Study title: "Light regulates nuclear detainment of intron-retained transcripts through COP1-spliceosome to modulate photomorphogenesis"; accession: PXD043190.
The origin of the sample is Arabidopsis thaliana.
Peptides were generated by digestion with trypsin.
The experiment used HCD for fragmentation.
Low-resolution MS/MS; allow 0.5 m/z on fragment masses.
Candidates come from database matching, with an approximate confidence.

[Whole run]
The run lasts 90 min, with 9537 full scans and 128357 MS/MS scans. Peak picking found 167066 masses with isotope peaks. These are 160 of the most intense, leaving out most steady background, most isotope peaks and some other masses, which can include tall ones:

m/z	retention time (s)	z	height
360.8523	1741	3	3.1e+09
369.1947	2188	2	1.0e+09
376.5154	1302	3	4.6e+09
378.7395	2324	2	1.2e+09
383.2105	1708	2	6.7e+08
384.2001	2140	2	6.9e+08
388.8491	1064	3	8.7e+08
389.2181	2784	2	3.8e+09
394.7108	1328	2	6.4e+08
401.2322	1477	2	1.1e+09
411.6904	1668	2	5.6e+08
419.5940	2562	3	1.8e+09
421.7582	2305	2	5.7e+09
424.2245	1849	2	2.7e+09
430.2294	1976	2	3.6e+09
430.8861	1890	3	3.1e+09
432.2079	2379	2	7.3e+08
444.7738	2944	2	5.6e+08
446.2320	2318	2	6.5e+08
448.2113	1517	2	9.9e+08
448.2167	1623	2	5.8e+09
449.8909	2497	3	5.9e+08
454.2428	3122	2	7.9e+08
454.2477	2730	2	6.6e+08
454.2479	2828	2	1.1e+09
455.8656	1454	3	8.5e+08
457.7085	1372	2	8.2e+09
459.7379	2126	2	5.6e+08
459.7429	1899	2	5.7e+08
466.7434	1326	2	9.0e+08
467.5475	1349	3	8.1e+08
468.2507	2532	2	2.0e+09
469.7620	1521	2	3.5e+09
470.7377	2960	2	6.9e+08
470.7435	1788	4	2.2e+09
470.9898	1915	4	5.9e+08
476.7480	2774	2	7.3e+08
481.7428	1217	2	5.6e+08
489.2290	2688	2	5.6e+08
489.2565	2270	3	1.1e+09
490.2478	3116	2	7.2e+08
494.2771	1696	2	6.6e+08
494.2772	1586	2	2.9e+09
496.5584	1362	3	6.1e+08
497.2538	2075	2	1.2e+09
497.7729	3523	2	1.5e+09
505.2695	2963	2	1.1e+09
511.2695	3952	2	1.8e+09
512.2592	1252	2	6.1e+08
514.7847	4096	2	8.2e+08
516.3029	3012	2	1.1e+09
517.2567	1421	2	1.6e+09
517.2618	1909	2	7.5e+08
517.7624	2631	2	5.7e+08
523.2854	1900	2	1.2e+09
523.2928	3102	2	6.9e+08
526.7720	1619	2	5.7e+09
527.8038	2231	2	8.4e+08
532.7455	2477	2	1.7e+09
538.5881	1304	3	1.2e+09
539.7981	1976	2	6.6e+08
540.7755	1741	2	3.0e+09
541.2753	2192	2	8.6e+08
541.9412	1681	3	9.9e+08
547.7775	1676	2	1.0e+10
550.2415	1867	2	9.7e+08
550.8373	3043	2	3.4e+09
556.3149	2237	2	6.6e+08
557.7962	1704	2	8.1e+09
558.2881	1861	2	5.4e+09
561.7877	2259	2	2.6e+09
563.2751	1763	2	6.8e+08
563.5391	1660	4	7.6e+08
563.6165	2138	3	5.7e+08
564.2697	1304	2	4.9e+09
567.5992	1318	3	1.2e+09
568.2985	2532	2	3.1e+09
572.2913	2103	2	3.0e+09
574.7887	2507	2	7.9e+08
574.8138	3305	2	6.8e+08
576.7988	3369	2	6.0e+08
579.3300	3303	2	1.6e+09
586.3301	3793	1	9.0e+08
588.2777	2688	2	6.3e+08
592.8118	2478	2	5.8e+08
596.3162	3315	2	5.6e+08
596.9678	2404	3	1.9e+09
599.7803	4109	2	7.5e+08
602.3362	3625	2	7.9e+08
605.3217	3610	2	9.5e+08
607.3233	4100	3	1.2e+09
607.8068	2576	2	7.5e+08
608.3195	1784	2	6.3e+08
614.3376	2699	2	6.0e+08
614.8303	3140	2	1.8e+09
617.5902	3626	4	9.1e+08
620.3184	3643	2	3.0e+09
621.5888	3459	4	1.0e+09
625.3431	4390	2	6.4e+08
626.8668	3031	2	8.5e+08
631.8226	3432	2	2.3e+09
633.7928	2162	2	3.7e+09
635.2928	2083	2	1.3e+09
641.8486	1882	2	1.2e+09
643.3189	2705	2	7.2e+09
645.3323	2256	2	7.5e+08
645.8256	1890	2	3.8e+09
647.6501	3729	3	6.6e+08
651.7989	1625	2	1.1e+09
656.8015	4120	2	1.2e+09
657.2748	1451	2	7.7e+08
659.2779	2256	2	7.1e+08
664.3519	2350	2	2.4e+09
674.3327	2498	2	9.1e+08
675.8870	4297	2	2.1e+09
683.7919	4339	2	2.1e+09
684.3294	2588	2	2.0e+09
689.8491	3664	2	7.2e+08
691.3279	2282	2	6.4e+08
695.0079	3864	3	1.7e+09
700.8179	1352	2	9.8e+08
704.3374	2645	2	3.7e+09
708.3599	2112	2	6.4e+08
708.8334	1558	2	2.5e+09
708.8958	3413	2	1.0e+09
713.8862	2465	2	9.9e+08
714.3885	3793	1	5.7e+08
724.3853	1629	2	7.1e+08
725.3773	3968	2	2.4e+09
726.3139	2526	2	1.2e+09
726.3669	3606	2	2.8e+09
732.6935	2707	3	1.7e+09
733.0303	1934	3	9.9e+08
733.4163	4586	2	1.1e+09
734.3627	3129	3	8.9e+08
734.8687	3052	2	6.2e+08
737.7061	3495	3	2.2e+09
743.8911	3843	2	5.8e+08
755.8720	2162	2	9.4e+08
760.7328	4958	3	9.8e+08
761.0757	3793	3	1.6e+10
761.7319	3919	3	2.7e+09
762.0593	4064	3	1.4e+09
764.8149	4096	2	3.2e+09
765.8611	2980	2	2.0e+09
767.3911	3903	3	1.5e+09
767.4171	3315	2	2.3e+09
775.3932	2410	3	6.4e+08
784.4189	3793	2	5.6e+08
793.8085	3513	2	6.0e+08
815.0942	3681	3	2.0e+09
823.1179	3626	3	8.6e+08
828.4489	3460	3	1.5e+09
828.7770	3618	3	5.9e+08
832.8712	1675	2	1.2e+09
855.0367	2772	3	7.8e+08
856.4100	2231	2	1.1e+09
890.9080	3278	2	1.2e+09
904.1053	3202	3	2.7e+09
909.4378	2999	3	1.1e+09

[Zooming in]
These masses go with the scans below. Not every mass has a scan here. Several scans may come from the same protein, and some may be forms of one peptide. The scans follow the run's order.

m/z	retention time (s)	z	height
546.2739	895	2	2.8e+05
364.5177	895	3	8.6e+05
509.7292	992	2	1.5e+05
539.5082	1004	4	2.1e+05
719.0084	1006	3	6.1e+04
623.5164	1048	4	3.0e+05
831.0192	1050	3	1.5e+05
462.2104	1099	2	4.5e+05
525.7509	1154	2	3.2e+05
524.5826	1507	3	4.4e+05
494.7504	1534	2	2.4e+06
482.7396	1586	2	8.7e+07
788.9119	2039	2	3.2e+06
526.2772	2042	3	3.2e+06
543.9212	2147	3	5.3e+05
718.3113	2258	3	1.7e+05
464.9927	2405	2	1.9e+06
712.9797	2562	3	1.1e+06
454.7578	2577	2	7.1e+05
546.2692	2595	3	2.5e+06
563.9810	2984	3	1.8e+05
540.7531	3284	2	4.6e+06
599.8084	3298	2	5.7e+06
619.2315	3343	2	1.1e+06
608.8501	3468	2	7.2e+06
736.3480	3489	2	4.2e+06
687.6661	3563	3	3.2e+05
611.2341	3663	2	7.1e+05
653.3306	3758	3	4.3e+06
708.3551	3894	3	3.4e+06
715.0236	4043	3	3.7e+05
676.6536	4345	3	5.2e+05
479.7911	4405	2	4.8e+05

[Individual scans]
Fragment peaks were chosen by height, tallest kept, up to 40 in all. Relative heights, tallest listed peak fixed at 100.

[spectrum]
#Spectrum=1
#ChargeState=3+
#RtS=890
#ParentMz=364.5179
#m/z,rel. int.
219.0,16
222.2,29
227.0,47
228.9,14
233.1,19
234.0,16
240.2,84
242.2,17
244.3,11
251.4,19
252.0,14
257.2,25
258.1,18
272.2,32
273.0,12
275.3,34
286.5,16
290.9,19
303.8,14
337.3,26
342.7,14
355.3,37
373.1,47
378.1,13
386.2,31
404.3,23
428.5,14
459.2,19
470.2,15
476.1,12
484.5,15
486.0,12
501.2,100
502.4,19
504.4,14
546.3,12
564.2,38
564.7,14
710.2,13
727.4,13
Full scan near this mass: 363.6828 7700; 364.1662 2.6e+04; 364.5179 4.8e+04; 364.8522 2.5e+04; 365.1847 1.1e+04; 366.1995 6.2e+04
Possible peptides:
  SMEKDPEKK: high
From: Chlorophyll a-b binding protein 6, chloroplastic (LHCA1, Q01667)
Fragment matches: 219.0 b(2), 251.4 y(4)(2+), 257.2 y(2)-18, 275.3 y(2), 373.1 y(6)(2+), 404.3 y(3), 476.1 b(4), 501.2 y(4), 502.4 y(4) isotope

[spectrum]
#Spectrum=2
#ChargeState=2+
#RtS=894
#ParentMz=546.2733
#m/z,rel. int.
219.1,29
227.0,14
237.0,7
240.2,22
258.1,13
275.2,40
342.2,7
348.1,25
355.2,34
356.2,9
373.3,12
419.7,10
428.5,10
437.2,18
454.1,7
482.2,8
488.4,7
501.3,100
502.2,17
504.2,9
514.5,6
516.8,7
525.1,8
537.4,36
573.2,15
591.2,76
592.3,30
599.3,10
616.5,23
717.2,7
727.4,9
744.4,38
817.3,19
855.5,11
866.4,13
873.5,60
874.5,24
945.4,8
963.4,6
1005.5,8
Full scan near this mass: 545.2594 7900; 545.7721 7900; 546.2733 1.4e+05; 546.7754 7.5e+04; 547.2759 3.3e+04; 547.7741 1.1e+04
The same neutral mass as scan 1, at another charge and at about the same time. The peaks in common include that scan's b(2), y(2) and y(4).
Possible peptides:
  SMEKDPEKK: high
From: Chlorophyll a-b binding protein 6, chloroplastic (LHCA1, Q01667)
Fragment matches: 219.1 b(2), 258.1 y(2)-17, 275.2 y(2), 348.1 b(3), 428.5 y(7)-18(2+), 437.2 y(7)(2+), 501.3 y(4), 502.2 y(4) isotope, 537.4 precursor-18(2+), 573.2 b(5)-18, 591.2 b(5), 592.3 b(5) isotope, 599.3 y(5)-17, 616.5 y(5), 727.4 y(6)-17, 744.4 y(6), 817.3 b(7), 855.5 y(7)-18, 873.5 y(7), 874.5 y(7) isotope, 945.4 b(8)

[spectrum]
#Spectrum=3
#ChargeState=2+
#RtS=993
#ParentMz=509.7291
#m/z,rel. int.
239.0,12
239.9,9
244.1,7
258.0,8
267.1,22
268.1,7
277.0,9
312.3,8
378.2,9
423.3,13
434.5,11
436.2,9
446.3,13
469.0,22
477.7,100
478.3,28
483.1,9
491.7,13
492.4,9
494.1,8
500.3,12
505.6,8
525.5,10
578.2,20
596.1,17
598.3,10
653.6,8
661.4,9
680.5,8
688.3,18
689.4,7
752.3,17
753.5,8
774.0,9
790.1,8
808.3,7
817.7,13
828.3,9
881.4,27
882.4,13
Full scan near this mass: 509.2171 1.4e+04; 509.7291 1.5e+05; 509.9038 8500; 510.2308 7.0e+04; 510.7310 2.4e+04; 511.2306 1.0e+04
Possible peptides:
  HEESIM(+15.99)EK: high
From: Reticulon-like protein B3 (RTNLB3, Q9SH59)
Fragment matches: 239.0 a(2), 258.0 y(2)-18, 267.1 b(2), 312.3 y(5)(2+), 378.2 b(3)-18, 423.3 y(3), 483.1 b(4), 578.2 b(5)-18, 596.1 b(5), 752.3 y(6), 753.5 y(6) isotope, 881.4 y(7), 882.4 y(7) isotope

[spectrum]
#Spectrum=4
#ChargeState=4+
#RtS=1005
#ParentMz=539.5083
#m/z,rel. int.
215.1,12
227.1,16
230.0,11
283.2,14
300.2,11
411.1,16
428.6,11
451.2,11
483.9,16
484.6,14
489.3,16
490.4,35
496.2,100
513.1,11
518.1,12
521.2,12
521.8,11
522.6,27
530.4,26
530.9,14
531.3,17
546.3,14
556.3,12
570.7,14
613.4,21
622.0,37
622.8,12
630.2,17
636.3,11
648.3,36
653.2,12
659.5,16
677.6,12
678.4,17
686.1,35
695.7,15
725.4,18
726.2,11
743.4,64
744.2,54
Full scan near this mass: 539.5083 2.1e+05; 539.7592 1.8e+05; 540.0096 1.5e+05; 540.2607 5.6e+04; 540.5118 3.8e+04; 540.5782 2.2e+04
Possible peptides:
  QGNQQNPEQEKQQEDAKR: fairly high
From: Double-stranded DNA-binding family protein (PDCD5, F4I354)
Fragment matches: 283.2 b(3)-17, 300.2 b(3), 489.3 y(4), 496.2 y(12)(3+), 513.1 b(9)(2+), 556.3 b(5), 630.2 y(10)(2+), 653.2 b(6)-17, 743.4 y(12)(2+)

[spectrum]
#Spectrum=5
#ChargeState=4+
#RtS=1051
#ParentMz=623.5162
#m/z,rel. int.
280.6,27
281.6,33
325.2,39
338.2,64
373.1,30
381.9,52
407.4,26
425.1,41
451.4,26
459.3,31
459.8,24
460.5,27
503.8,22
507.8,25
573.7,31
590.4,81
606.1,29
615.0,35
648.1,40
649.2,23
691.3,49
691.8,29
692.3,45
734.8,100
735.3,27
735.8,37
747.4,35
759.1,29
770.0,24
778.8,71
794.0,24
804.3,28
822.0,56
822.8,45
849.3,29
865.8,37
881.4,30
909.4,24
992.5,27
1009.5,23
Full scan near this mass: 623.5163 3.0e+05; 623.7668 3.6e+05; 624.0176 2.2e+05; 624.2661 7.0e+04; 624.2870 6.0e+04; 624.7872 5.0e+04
Possible peptides:
  IHGHDDSSSSSSDSDDDKNSASLK: fairly high
From: Reticulon-like protein B3 (RTNLB3, Q9SH59)
Fragment matches: 280.6 b(5)(2+), 338.2 b(6)(2+), 381.9 b(7)(2+), 590.4 y(11)(2+) or b(12)-18(2+), 648.1 y(12)(2+), 691.3 y(13)(2+), 734.8 y(14)(2+), 747.4 y(7), 778.8 y(15)(2+), 822.0 y(16)(2+), 849.3 b(8), 865.8 y(17)(2+)

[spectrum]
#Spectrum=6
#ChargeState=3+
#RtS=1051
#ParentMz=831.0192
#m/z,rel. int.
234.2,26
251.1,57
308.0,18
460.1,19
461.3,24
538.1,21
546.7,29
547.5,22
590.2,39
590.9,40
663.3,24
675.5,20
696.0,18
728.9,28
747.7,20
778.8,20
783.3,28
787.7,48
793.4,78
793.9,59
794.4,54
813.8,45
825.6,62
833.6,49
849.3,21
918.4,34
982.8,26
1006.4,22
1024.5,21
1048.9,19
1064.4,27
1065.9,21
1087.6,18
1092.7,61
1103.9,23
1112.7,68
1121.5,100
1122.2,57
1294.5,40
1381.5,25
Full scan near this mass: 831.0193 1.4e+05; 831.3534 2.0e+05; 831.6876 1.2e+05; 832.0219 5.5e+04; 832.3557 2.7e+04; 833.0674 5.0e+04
Possible peptides:
  IHGHDDSSSSSSDSDDDKNSASLK: fairly high
From: Reticulon-like protein B3 (RTNLB3, Q9SH59)
Fragment matches: 251.1 b(2), 308.0 b(3), 461.3 y(13)(3+) or b(14)-18(3+), 546.7 y(10)(2+) or b(11)-18(2+), 590.2 b(12)-18(2+) or y(11)(2+), 663.3 b(19)(3+), 675.5 b(6), 728.9 y(21)(3+), 747.7 y(22)(3+) or y(7), 793.4 y(23)(3+), 849.3 b(8), 918.4 b(9)-18, 1092.7 y(21)(2+) or y(10), 1294.5 y(12), 1381.5 y(13) or b(14)-18

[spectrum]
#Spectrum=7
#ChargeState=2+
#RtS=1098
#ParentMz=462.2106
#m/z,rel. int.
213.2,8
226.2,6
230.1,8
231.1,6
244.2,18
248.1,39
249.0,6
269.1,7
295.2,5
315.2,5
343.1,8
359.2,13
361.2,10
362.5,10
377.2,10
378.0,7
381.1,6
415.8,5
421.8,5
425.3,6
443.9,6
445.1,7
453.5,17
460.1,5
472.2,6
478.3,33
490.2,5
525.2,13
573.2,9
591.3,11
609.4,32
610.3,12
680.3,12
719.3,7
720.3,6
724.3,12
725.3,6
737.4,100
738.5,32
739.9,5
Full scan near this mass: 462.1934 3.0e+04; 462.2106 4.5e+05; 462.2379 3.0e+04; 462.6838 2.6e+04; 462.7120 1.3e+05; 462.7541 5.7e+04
Possible peptides:
  GEGAMTETK: high
From: Pyridoxal 5'-phosphate synthase subunit PDX1.1 (PDX11, O80448) (or a close relative)
Fragment matches: 226.2 b(3)-18, 230.1 y(2)-18, 244.2 b(3), 248.1 y(2), 315.2 b(4), 359.2 y(3)-18, 377.2 y(3), 453.5 precursor-18(2+), 478.3 y(4), 591.3 y(5)-18, 609.4 y(5), 610.3 y(5) isotope, 680.3 y(6), 719.3 y(7)-18, 737.4 y(7), 738.5 y(7) isotope

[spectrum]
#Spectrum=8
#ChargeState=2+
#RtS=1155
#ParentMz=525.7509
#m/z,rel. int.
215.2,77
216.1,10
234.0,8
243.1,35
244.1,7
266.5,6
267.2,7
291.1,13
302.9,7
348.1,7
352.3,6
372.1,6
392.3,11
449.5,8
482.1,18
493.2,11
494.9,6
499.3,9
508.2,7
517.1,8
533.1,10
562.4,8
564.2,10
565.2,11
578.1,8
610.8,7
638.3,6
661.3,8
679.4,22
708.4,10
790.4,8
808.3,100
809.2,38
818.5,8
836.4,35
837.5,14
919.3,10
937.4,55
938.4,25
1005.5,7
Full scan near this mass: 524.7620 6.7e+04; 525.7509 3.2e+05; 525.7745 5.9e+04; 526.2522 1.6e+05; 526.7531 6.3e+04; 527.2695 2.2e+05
Possible peptides:
  IEEDATTGSK: high
From: hypothetical protein (AT9943_LOCUS9759, A0A7G2EHE6)
Fragment matches: 215.2 a(2), 234.0 y(2), 243.1 b(2), 291.1 y(3), 372.1 b(3), 392.3 y(4), 493.2 y(5), 564.2 y(6), 661.3 y(7)-18, 679.4 y(7), 790.4 y(8)-18, 808.3 y(8), 809.2 y(8) isotope, 919.3 y(9)-18, 937.4 y(9), 938.4 y(9) isotope

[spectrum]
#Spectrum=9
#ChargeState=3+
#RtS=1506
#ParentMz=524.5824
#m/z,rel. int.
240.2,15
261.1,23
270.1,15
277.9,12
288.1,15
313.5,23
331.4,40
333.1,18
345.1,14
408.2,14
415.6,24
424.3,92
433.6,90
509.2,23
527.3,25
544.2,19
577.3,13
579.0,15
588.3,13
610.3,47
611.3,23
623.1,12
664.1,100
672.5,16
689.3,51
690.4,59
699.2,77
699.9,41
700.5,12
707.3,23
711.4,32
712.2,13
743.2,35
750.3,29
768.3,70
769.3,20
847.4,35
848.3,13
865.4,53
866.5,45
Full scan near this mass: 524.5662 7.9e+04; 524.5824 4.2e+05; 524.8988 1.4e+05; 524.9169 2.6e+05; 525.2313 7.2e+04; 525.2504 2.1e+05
Possible peptides:
  QKGTEYPGTGEYNK: high
From: Peptide methionine sulfoxide reductase B2, chloroplastic (MSRB2, Q9C5C8)
Fragment matches: 240.2 b(2)-17, 261.1 y(2), 424.3 y(3), 433.6 y(8)(2+), 527.3 b(5)-17, 544.2 b(5), 610.3 y(5), 611.3 y(5) isotope, 689.3 b(6)-18, 707.3 b(6), 711.4 y(6), 712.2 y(6) isotope, 768.3 y(7), 769.3 y(7) isotope, 865.4 y(8)

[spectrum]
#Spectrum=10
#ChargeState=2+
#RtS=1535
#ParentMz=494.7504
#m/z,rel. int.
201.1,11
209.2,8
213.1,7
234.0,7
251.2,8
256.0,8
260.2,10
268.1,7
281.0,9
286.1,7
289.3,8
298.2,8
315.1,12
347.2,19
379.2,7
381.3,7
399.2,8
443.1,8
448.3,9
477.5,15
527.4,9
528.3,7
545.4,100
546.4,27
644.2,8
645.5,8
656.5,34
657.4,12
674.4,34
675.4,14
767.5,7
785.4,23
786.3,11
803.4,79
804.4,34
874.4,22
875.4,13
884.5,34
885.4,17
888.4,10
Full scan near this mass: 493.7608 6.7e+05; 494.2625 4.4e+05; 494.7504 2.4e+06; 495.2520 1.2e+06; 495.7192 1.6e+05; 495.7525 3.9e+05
Possible peptides:
  NAEEPTSLK: high
From: Glutamyl-tRNA(Gln) amidotransferase subunit C, chloroplastic/mitochondrial (GATC, A0A7G2F5J0)
Fragment matches: 260.2 y(2), 298.2 b(3)-17, 315.1 b(3), 347.2 y(3), 448.3 y(4), 527.4 y(5)-18, 545.4 y(5), 546.4 y(5) isotope, 674.4 y(6), 675.4 y(6) isotope, 785.4 y(7)-18, 786.3 y(7)-18 isotope, 803.4 y(7), 804.4 y(7) isotope, 874.4 y(8), 875.4 y(8) isotope

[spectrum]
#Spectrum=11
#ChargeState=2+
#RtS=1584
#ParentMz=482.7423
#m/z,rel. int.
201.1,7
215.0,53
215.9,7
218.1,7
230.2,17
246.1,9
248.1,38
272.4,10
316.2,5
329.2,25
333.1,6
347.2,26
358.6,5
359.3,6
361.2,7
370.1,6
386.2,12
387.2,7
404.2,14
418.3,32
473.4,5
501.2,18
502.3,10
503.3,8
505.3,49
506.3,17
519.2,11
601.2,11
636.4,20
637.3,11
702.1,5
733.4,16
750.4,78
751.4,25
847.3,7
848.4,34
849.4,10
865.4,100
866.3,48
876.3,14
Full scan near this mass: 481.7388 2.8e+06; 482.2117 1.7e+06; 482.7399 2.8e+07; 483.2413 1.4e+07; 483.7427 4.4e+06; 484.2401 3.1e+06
Possible peptides:
  VDNMSAVTK: high
From: Uncharacterized protein AT4g33540 (T16L1.30, O81871)
Fragment matches: 215.0 b(2), 230.2 y(2)-18, 248.1 y(2), 329.2 b(3), 347.2 y(3), 418.3 y(4), 505.3 y(5), 506.3 y(5) isotope, 519.2 a(5), 601.2 b(6)-17, 636.4 y(6), 637.3 y(6) isotope, 733.4 y(7)-17, 750.4 y(7), 751.4 y(7) isotope, 847.3 y(8)-18, 848.4 y(8)-17, 849.4 y(8)-17 isotope, 865.4 y(8), 866.3 y(8) isotope

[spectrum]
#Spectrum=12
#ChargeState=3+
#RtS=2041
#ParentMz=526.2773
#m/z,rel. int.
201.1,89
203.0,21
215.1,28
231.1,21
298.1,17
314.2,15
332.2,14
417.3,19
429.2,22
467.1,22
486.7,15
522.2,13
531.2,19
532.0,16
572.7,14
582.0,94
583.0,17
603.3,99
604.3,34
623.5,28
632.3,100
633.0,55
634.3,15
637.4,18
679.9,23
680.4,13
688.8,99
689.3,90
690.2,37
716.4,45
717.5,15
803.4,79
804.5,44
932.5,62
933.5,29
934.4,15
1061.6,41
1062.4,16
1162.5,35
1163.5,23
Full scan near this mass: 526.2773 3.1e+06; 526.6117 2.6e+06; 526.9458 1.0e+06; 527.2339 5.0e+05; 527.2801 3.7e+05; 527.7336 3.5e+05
Possible peptides:
  TVLTTEESIGENKR: high
From: Uncharacterized protein (At5g62140, A0A654GDA3)
Fragment matches: 201.1 b(2), 314.2 b(3), 417.3 y(3), 467.1 y(8)(2+), 531.2 y(9)(2+), 582.0 y(10)(2+), 603.3 y(5), 604.3 y(5) isotope, 623.5 y(11)-18(2+), 632.3 y(11)(2+), 679.9 y(12)-18(2+), 688.8 y(12)(2+), 716.4 y(6), 717.5 y(6) isotope, 803.4 y(7), 804.5 y(7) isotope, 932.5 y(8), 933.5 y(8) isotope, 1061.6 y(9), 1062.4 y(9) isotope, 1162.5 y(10), 1163.5 y(10) isotope

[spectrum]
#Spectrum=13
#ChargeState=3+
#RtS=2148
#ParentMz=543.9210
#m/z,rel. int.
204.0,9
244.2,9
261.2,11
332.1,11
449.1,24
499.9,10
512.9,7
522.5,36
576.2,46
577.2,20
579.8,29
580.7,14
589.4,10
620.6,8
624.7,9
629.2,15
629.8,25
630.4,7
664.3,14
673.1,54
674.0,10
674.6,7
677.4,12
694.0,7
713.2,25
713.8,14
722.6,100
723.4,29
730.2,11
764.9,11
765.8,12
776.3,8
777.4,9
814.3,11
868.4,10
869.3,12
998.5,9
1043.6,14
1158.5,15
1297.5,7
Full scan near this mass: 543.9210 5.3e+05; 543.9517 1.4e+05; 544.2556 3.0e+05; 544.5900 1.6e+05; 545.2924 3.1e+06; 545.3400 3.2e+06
Possible peptides:
  SVGEVDGGDHTPFAGGK: high
From: hypothetical protein (At5g53310, A0A178UGH0)
Fragment matches: 204.0 y(2), 244.2 b(3), 261.2 y(3), 332.1 y(4), 522.5 y(11)(2+), 576.2 y(6) or b(12)(2+), 579.8 y(12)(2+), 629.8 y(13)(2+), 677.4 y(7), 694.0 y(14)(2+), 722.6 y(15)(2+), 814.3 y(8), 1043.6 y(11), 1158.5 y(12)

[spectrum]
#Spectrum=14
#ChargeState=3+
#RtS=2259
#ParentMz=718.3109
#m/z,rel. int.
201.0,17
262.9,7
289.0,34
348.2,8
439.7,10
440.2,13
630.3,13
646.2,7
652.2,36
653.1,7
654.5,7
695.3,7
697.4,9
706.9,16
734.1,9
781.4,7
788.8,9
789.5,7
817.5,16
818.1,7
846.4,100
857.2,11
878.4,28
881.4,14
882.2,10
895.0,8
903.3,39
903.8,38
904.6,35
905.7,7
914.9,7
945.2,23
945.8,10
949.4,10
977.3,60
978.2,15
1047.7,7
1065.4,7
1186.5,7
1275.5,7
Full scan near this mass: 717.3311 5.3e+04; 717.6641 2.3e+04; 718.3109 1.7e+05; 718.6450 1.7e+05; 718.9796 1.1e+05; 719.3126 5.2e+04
Possible peptides:
  AEM(+15.99)DGGNLREDAPETFDNR: high
From: Glutamyl-tRNA(Gln) amidotransferase subunit C, chloroplastic/mitochondrial (GATC, A0A7G2F5J0)
Fragment matches: 201.0 b(2), 289.0 y(2), 348.2 b(3), 440.2 y(7)(2+), 652.2 y(5), 653.1 y(5) isotope, 781.4 y(6), 788.8 y(13)(2+), 817.5 y(14)(2+), 878.4 y(7), 903.3 y(16)(2+), 949.4 y(8), 977.3 y(17)(2+), 1186.5 b(11)-18, 1275.5 b(12)

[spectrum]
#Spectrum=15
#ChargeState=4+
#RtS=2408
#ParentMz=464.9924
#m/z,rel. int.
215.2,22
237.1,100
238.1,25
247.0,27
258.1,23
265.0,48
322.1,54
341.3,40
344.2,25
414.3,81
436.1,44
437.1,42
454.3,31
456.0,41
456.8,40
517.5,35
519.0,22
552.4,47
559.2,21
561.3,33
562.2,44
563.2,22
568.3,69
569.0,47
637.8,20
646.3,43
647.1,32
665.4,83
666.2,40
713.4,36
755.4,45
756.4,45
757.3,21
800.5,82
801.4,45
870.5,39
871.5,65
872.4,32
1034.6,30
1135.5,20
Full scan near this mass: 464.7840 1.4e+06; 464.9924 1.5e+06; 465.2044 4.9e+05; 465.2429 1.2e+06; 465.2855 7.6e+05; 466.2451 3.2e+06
Possible peptides: unidentified

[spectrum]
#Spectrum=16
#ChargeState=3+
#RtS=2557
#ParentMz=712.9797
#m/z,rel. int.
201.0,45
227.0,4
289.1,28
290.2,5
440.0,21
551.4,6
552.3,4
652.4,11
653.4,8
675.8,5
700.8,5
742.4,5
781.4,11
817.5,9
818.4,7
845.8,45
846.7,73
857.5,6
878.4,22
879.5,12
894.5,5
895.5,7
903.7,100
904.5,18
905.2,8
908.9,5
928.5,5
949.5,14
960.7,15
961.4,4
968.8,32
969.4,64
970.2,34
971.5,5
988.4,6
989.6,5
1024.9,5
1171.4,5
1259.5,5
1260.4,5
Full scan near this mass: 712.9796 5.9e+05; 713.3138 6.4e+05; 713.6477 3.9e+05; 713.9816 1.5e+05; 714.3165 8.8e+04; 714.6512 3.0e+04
Compared with scan 14, the neutral mass is about 15.99 Da lighter. The peaks in common include scan 14's y(2), y(5), y(6), y(7), y(7)(2+), y(8), y(14)(2+) and y(16)(2+). Moved by the same mass, divided by the ion's charge: that scan's b(12) to 1259.5, y(17)(2+) to 969.4.
Possible peptides:
  AEMDGGNLREDAPETFDNR: high
From: Glutamyl-tRNA(Gln) amidotransferase subunit C, chloroplastic/mitochondrial (GATC, A0A7G2F5J0)
Fragment matches: 201.0 b(2), 289.1 y(2), 440.0 y(7)(2+), 551.4 y(4), 652.4 y(5), 675.8 y(11)(2+), 781.4 y(6), 817.5 y(14)(2+), 845.8 y(15)(2+), 878.4 y(7), 879.5 y(7) isotope, 894.5 y(16)-18(2+), 903.7 y(16)(2+), 949.5 y(8), 960.7 y(17)-17(2+), 969.4 y(17)(2+), 1171.4 b(11)-17, 1259.5 b(12)

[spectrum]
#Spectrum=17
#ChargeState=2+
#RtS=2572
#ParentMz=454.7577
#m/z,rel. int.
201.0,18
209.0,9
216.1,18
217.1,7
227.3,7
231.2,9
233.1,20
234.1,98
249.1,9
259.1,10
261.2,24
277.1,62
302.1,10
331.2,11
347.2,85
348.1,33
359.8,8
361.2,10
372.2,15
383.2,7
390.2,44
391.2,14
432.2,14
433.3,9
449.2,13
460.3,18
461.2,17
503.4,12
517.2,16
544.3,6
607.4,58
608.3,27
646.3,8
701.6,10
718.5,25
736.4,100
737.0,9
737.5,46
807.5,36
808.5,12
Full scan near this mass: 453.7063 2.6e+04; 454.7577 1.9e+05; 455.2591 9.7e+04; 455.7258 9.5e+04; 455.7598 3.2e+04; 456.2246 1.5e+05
Possible peptides:
  TAEFIISK: high
From: 2-(3-amino-3-carboxypropyl)histidine synthase subunit 2 (AXX17_At3g54040, A0A178VG74)
Fragment matches: 216.1 y(2)-18, 234.1 y(2), 302.1 b(3), 347.2 y(3), 359.8 y(6)-18(2+), 449.2 b(4), 460.3 y(4), 544.3 b(5)-18, 607.4 y(5), 608.3 y(5) isotope, 736.4 y(6), 807.5 y(7), 808.5 y(7) isotope

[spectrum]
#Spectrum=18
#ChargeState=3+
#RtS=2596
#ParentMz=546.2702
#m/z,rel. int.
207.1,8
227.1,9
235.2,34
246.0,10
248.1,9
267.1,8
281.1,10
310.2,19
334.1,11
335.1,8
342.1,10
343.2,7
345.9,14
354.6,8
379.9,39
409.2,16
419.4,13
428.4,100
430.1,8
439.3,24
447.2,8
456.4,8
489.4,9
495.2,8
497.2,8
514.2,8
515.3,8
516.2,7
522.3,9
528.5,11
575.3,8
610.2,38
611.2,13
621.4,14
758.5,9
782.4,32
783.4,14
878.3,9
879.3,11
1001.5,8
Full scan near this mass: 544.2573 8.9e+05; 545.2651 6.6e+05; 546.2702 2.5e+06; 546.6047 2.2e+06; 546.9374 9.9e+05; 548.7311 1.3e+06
Possible peptides:
  TAHEIDDPHVIKDF: high
From: MLP-like protein 423 (MLP423, Q93VR4)
Fragment matches: 281.1 y(2), 310.2 b(3), 334.1 b(6)(2+), 379.9 y(6)(2+), 409.2 y(3), 419.4 y(7)-18(2+), 428.4 y(7)(2+), 439.3 b(4), 522.3 y(4), 621.4 y(5), 758.5 y(6), 782.4 b(7), 783.4 b(7) isotope, 879.3 b(8)

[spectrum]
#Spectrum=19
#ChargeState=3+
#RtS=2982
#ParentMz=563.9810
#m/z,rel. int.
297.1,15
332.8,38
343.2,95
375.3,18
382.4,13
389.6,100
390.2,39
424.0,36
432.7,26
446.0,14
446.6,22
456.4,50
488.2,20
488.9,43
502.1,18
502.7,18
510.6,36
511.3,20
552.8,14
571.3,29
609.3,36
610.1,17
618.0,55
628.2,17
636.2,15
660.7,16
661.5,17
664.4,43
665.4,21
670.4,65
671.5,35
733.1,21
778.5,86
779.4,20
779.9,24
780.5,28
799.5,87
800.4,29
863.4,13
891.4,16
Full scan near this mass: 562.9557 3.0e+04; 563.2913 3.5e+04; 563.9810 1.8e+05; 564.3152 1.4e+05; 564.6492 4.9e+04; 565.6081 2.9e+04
Possible peptides:
  HRELGANLEVDIPVK: high
From: Tryptophan--tRNA ligase, cytoplasmic (At3g04600, Q9SR15)
Fragment matches: 332.8 b(6)(2+), 343.2 y(3), 389.6 b(7)(2+), 446.6 b(8)(2+), 456.4 y(4), 510.6 b(9)(2+), 571.3 y(5), 618.0 b(11)(2+), 664.4 b(6), 665.4 b(6) isotope, 670.4 y(6), 671.5 y(6) isotope, 778.5 b(7), 779.4 b(7) isotope, 799.5 y(7), 800.4 y(7) isotope, 891.4 b(8)

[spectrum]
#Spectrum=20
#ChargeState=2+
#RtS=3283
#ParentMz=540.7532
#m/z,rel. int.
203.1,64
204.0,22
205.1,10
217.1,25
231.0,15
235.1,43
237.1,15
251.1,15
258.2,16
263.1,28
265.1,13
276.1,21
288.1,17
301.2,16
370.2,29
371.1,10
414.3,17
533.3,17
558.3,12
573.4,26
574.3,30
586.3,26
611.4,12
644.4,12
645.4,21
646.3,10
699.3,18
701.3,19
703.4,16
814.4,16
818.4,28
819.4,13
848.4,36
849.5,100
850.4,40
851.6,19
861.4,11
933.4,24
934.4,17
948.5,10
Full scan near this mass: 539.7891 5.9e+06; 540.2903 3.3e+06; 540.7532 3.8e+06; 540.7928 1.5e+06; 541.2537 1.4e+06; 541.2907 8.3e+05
Possible peptides:
  FDDGLYHLT: high
From: hypothetical protein (AT9943_LOCUS11870, A0A7G2ES73)
Fragment matches: 235.1 a(2), 263.1 b(2), 370.2 y(3), 371.1 y(3) isotope, 533.3 y(4), 646.3 y(5), 703.4 y(6), 818.4 y(7), 819.4 y(7) isotope, 848.4 b(7), 933.4 y(8), 934.4 y(8) isotope

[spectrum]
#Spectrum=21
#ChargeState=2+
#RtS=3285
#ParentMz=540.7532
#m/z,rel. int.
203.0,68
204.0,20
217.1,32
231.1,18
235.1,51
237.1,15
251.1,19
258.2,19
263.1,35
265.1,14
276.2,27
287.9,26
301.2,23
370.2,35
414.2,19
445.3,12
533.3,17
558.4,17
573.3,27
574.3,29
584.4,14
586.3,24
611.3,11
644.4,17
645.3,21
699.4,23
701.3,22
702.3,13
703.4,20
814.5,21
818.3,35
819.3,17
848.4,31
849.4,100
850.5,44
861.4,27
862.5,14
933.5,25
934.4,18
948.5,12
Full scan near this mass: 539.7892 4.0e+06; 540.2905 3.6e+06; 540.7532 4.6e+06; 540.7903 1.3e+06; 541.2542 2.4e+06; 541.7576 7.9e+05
The same precursor as scan 20 and at about the same time. Shared peaks include that scan's b(2), b(7), y(3), y(4), y(6), y(7) and y(8).
Possible peptides:
  FDDGLYHLT: high
From: hypothetical protein (AT9943_LOCUS11870, A0A7G2ES73)
Fragment matches: 235.1 a(2), 263.1 b(2), 370.2 y(3), 533.3 y(4), 703.4 y(6), 818.3 y(7), 819.3 y(7) isotope, 848.4 b(7), 933.5 y(8), 934.4 y(8) isotope

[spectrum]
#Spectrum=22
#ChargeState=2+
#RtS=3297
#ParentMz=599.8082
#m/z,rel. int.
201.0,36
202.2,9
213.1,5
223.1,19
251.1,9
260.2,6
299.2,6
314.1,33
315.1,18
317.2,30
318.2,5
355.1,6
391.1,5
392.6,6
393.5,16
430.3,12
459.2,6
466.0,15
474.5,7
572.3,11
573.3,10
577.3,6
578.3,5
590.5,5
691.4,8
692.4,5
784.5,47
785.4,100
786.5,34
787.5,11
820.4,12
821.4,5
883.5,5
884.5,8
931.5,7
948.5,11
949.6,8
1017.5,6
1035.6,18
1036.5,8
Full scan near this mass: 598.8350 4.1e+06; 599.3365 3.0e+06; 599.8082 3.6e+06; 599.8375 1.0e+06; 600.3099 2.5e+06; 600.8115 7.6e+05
Possible peptides:
  YSQENFIGKL: high
From: Cysteine-rich repeat secretory protein 55 (CRRSP55, Q9LV60)
Fragment matches: 223.1 a(2), 251.1 b(2), 260.2 y(2), 299.2 y(3)-18, 317.2 y(3), 430.3 y(4), 466.0 y(8)-18(2+), 577.3 y(5), 691.4 y(6), 820.4 y(7), 821.4 y(7) isotope, 931.5 y(8)-17, 948.5 y(8), 949.6 y(8) isotope, 1017.5 y(9)-18, 1035.6 y(9), 1036.5 y(9) isotope

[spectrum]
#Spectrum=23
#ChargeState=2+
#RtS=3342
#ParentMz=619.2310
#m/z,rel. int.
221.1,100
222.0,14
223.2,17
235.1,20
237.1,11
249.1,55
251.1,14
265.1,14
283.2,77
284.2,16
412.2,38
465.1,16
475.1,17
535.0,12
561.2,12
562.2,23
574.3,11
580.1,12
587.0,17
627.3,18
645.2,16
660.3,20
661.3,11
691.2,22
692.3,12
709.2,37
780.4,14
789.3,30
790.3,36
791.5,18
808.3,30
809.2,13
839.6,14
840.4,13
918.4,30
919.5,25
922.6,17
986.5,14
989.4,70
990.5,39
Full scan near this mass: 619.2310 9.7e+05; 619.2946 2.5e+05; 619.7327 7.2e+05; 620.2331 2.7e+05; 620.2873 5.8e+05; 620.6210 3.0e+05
Possible peptides:
  SM(+15.99)DDDEVFTY: high
From: Pyridoxal 5'-phosphate synthase subunit PDX1.1 (PDX11, O80448)
Fragment matches: 235.1 b(2), 283.2 y(2), 412.2 y(3)-18, 465.1 b(4), 562.2 b(5)-18, 580.1 b(5), 691.2 b(6)-18, 692.3 b(6)-18 isotope, 709.2 b(6), 790.3 b(7)-18, 808.3 b(7), 809.2 b(7) isotope

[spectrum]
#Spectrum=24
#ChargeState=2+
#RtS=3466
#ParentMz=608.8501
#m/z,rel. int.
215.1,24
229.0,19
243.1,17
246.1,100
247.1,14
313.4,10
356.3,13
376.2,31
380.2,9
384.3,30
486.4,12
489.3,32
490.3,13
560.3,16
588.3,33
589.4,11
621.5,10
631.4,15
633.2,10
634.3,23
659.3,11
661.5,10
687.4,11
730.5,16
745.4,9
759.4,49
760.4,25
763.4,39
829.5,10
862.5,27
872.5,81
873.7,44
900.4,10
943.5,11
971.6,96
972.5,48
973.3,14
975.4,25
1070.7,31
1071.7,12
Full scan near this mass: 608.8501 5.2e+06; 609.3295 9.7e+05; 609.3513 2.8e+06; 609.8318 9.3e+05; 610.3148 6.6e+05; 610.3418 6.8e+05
Possible peptides:
  KIAAPYDLVVQ: high
From: Pyridoxal 5'-phosphate synthase subunit PDX1.1 (PDX11, O80448)
Fragment matches: 229.0 y(2)-17, 246.1 y(2), 313.4 b(3), 356.3 a(4), 380.2 b(7)(2+), 384.3 b(4), 486.4 b(9)(2+), 759.4 b(7), 760.4 b(7) isotope, 872.5 b(8), 873.7 b(8) isotope, 971.6 b(9), 972.5 b(9) isotope, 975.4 y(9), 1070.7 b(10), 1071.7 b(10) isotope

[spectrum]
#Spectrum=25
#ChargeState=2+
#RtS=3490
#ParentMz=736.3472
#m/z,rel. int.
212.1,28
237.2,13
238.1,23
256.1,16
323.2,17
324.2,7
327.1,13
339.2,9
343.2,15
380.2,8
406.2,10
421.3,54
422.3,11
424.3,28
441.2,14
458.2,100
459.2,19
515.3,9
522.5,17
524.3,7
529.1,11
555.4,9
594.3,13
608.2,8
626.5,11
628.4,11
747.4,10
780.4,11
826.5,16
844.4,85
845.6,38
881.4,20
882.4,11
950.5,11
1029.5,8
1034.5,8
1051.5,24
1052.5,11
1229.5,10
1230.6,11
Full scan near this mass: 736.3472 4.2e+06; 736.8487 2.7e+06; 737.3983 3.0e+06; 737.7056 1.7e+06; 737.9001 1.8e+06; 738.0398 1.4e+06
Possible peptides:
  VAPNMDPPQTPSAF: fairly high
From: ATP synthase subunit delta', mitochondrial (At5g47030, Q96252)
Fragment matches: 237.2 y(2), 324.2 y(3), 421.3 y(4), 422.3 y(4) isotope, 628.4 b(6), 747.4 y(7), 826.5 y(8)-18, 844.4 y(8), 845.6 y(8) isotope, 950.5 b(9), 1034.5 b(10)-17, 1051.5 b(10), 1052.5 b(10) isotope

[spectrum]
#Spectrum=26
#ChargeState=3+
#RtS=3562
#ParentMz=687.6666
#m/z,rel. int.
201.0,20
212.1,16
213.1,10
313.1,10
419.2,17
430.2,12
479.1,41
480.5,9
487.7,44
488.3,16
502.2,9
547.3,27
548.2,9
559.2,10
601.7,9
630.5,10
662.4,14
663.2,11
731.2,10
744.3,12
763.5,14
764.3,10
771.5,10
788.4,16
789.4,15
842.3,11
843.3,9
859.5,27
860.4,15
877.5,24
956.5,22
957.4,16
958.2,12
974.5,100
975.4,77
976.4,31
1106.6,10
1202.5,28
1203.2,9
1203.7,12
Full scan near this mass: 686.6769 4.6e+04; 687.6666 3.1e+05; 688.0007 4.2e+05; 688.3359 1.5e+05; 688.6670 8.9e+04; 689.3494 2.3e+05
Possible peptides:
  VLQEFNGAPMPNTDQPFR: high
From: Polyadenylate-binding protein RBP47C' (RBP47C', Q9SX80)
Fragment matches: 419.2 y(3), 479.1 b(9)(2+), 487.7 y(8)(2+), 547.3 y(4), 548.2 y(4) isotope, 601.7 y(10)(2+), 662.4 y(5), 763.5 y(6), 788.4 b(7), 842.3 b(8)-17, 859.5 b(8), 877.5 y(7), 956.5 b(9), 974.5 y(8), 975.4 y(8) isotope, 1202.5 y(10)

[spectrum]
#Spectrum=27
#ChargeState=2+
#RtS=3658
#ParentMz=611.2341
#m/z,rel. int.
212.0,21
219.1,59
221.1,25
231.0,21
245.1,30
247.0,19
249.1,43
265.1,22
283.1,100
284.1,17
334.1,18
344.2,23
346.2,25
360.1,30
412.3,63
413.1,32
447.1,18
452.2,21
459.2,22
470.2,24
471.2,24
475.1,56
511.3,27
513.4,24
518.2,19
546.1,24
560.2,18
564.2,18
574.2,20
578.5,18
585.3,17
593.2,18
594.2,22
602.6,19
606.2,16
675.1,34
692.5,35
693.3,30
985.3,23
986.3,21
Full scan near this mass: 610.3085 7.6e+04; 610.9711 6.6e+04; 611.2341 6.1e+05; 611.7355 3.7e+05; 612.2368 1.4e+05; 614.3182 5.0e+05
Compared with scan 23, the neutral mass is about 15.99 Da lighter. Shared peaks include scan 23's y(2). Moved by the same mass: that scan's b(2) to 219.1, b(5) to 564.2.
Possible peptides:
  SMDDDEVFTY: high
From: Pyridoxal 5'-phosphate synthase subunit PDX1.1 (PDX11, O80448)
Fragment matches: 219.1 b(2), 265.1 y(2)-18, 283.1 y(2), 334.1 b(3), 511.3 y(4)-18, 546.1 b(5)-18, 564.2 b(5), 602.6 precursor-18(2+), 675.1 b(6)-18

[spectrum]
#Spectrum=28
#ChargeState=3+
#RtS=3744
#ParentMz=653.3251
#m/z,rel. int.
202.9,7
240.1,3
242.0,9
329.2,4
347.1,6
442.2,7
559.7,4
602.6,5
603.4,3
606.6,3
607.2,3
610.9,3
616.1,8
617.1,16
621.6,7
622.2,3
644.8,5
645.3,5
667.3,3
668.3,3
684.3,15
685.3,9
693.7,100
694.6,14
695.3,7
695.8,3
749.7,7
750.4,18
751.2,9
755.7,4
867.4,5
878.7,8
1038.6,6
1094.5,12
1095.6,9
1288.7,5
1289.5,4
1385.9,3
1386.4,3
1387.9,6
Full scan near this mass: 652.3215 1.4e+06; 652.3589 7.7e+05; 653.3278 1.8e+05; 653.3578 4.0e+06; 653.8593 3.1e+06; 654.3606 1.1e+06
Possible peptides:
  DSGSLIPGHGGILDRVDSY: high
From: Phosphatidate cytidylyltransferase 4, chloroplastic (CDS4, Q94A03) (or a close relative)
Fragment matches: 202.9 b(2), 242.0 b(3)-18, 329.2 b(4)-18, 347.1 b(4), 442.2 b(5)-18, 616.1 y(11)(2+), 622.2 y(5)-17, 644.8 y(12)(2+), 684.3 y(13)-18(2+), 693.7 y(13)(2+), 750.4 y(14)(2+), 867.4 y(7), 878.7 y(17)(2+), 1094.5 y(10), 1095.6 y(10) isotope, 1288.7 y(12)

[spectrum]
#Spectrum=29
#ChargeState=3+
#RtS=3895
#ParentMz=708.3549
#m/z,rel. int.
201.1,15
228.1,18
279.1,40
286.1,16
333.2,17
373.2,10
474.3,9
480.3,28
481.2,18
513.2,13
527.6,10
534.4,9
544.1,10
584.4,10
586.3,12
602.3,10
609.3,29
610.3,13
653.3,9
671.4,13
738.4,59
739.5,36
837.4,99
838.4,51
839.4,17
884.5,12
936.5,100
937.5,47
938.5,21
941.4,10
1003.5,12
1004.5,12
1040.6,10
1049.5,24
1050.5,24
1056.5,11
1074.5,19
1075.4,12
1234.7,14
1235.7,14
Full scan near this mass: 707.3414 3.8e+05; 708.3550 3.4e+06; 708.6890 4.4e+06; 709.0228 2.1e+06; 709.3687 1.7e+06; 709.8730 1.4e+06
Possible peptides:
  TALSSAASAEGGAIVVEEFGEK: high
From: Large ribosomal subunit protein uL4c (RPL4, O50061)
Fragment matches: 286.1 b(3), 333.2 y(3), 373.2 b(4), 480.3 y(4), 513.2 b(6)-18, 584.4 b(7)-18, 602.3 b(7), 609.3 y(5), 610.3 y(5) isotope, 671.4 b(8)-18, 738.4 y(6), 739.5 y(6) isotope, 837.4 y(7), 838.4 y(7) isotope, 936.5 y(8), 937.5 y(8) isotope, 1003.5 b(12), 1049.5 y(9), 1056.5 b(13)-18, 1074.5 b(13), 1075.4 b(13) isotope, 1234.7 y(12)

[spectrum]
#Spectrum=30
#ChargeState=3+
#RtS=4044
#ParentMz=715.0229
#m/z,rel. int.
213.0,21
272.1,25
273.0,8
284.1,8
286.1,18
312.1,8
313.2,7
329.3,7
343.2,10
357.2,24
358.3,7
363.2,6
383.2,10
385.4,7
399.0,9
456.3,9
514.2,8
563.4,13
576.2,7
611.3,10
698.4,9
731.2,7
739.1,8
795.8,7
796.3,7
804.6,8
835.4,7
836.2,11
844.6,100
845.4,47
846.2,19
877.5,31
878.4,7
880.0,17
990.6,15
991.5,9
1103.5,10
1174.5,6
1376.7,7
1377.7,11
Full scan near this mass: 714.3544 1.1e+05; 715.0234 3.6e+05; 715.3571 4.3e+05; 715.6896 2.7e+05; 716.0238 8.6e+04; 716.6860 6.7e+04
Possible peptides:
  VGDLAPDVSDALLHETFSEK: high
From: Polyadenylate-binding protein RBP47C' (RBP47C', Q9SX80)
Fragment matches: 272.1 b(3), 357.2 a(4), 363.2 y(3), 385.4 b(4), 456.3 b(5), 563.4 y(15)(3+), 611.3 y(5), 796.3 y(14)(2+), 835.4 y(15)-18(2+), 844.6 y(15)(2+), 877.5 y(7), 878.4 y(7) isotope, 880.0 y(16)(2+), 990.6 y(8), 991.5 y(8) isotope, 1103.5 y(9), 1174.5 y(10), 1376.7 y(12)

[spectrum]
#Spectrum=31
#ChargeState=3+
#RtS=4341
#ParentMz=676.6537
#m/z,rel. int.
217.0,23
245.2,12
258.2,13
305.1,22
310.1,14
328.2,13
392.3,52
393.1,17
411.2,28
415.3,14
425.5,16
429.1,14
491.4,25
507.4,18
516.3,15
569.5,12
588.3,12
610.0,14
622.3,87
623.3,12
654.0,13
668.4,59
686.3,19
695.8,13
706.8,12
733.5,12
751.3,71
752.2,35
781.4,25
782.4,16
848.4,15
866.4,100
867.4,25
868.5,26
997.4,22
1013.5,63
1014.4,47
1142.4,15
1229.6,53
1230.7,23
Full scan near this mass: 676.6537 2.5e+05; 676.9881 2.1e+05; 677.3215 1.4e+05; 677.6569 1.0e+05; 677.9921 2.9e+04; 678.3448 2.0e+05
Possible peptides:
  VASPTETISEFDEMVSGTK: high
From: ATPase GET3B (GET3B, A1L4Y1)
Fragment matches: 258.2 b(3), 305.1 y(3), 392.3 y(4), 393.1 y(4) isotope, 491.4 y(5), 507.4 y(9)(2+), 622.3 y(6), 623.3 y(6) isotope, 668.4 b(7)-18, 686.3 b(7), 751.3 y(7), 752.2 y(7) isotope, 781.4 b(8)-18, 782.4 b(8)-18 isotope, 848.4 y(8)-18, 866.4 y(8), 867.4 y(8) isotope, 1013.5 y(9), 1014.4 y(9) isotope, 1142.4 y(10), 1229.6 y(11), 1230.7 y(11) isotope

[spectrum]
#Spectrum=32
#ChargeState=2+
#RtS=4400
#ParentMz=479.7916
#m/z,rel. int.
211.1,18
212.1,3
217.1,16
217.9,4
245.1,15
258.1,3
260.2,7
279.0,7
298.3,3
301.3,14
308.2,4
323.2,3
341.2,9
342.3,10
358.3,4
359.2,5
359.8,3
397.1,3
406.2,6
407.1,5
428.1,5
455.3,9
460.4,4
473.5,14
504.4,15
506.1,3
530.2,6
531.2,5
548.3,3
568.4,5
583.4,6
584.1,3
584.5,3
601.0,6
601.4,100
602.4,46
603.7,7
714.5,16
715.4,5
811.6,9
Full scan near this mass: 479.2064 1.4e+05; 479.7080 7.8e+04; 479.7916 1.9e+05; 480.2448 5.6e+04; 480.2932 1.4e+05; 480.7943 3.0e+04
Possible peptides:
  FPLPPFLK: high
From: Uncharacterized protein (At5g62140, A0A654GDA3)
Fragment matches: 217.1 a(2), 245.1 b(2), 260.2 y(2), 301.3 y(5)(2+), 358.3 b(3), 455.3 b(4), 504.4 y(4), 601.4 y(5), 602.4 y(5) isotope, 714.5 y(6), 715.4 y(6) isotope, 811.6 y(7)

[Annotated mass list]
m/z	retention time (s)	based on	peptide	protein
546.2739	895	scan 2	SMEKDPEKK	LHCA1
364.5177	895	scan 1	SMEKDPEKK	LHCA1
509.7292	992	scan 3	HEESIM(+15.99)EK	RTNLB3
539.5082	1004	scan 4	QGNQQNPEQEKQQEDAKR	PDCD5
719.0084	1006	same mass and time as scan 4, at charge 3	QGNQQNPEQEKQQEDAKR	PDCD5
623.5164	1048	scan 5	IHGHDDSSSSSSDSDDDKNSASLK	RTNLB3
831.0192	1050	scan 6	IHGHDDSSSSSSDSDDDKNSASLK	RTNLB3
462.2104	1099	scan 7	GEGAMTETK	PDX11 (or a close relative)
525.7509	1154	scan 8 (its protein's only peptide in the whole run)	IEEDATTGSK	hypothetical protein (A0A7G2EHE6) (rests on one peptide)
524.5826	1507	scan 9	QKGTEYPGTGEYNK	MSRB2
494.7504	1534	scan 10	NAEEPTSLK	GATC
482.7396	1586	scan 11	VDNMSAVTK	T16L1.30
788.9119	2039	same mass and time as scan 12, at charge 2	TVLTTEESIGENKR	Uncharacterized protein (A0A654GDA3)
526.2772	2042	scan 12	TVLTTEESIGENKR	Uncharacterized protein (A0A654GDA3)
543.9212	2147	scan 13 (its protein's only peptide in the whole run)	SVGEVDGGDHTPFAGGK	hypothetical protein (A0A178UGH0) (rests on one peptide)
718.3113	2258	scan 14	AEM(+15.99)DGGNLREDAPETFDNR	GATC
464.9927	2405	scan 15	unknown	-
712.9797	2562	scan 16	AEMDGGNLREDAPETFDNR	GATC
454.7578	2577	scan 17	TAEFIISK	2-(3-amino-3-carboxypropyl)histidine synthase subunit 2 (A0A178VG74)
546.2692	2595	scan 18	TAHEIDDPHVIKDF	MLP423
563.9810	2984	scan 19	HRELGANLEVDIPVK	At3g04600
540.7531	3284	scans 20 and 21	FDDGLYHLT	hypothetical protein (A0A7G2ES73)
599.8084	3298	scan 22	YSQENFIGKL	CRRSP55
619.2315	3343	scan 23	SM(+15.99)DDDEVFTY	PDX11
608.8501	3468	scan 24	KIAAPYDLVVQ	PDX11
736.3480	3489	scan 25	VAPNMDPPQTPSAF	At5g47030
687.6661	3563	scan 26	VLQEFNGAPMPNTDQPFR	RBP47C'
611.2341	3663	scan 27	SMDDDEVFTY	PDX11
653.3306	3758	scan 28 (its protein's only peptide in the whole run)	DSGSLIPGHGGILDRVDSY	CDS4 (or a close relative) (rests on one peptide)
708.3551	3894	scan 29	TALSSAASAEGGAIVVEEFGEK	RPL4
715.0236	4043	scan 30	VGDLAPDVSDALLHETFSEK	RBP47C'
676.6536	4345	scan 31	VASPTETISEFDEMVSGTK	GET3B
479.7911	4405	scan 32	FPLPPFLK	Uncharacterized protein (A0A654GDA3)

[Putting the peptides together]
- Scans 3, 5 and 6: 2 peptides of Reticulon-like protein B3 (RTNLB3, Q9SH59). These scans cover residues 7-14 and 19-42 of its 255 residues.
- Scans 7, 23, 24 and 27: 3 peptides of Pyridoxal 5'-phosphate synthase subunit PDX1.1 (PDX11, O80448). These scans cover residues 11-19, 193-202 and 205-215 of its 309 residues. 1 of the peptides could also come from a close relative.
- Scans 10, 14 and 16: 2 peptides of Glutamyl-tRNA(Gln) amidotransferase subunit C, chloroplastic/mitochondrial (GATC, A0A7G2F5J0). These scans cover residues 161-169 and 848-866 of its 890 residues.
- Scans 12 and 32: 2 peptides of Uncharacterized protein (At5g62140, A0A654GDA3). These scans cover residues 123-130 and 175-188 of its 241 residues.
- Scans 26 and 30: 2 peptides of Polyadenylate-binding protein RBP47C' (RBP47C', Q9SX80). These scans cover residues 162-179 and 203-222 of its 434 residues.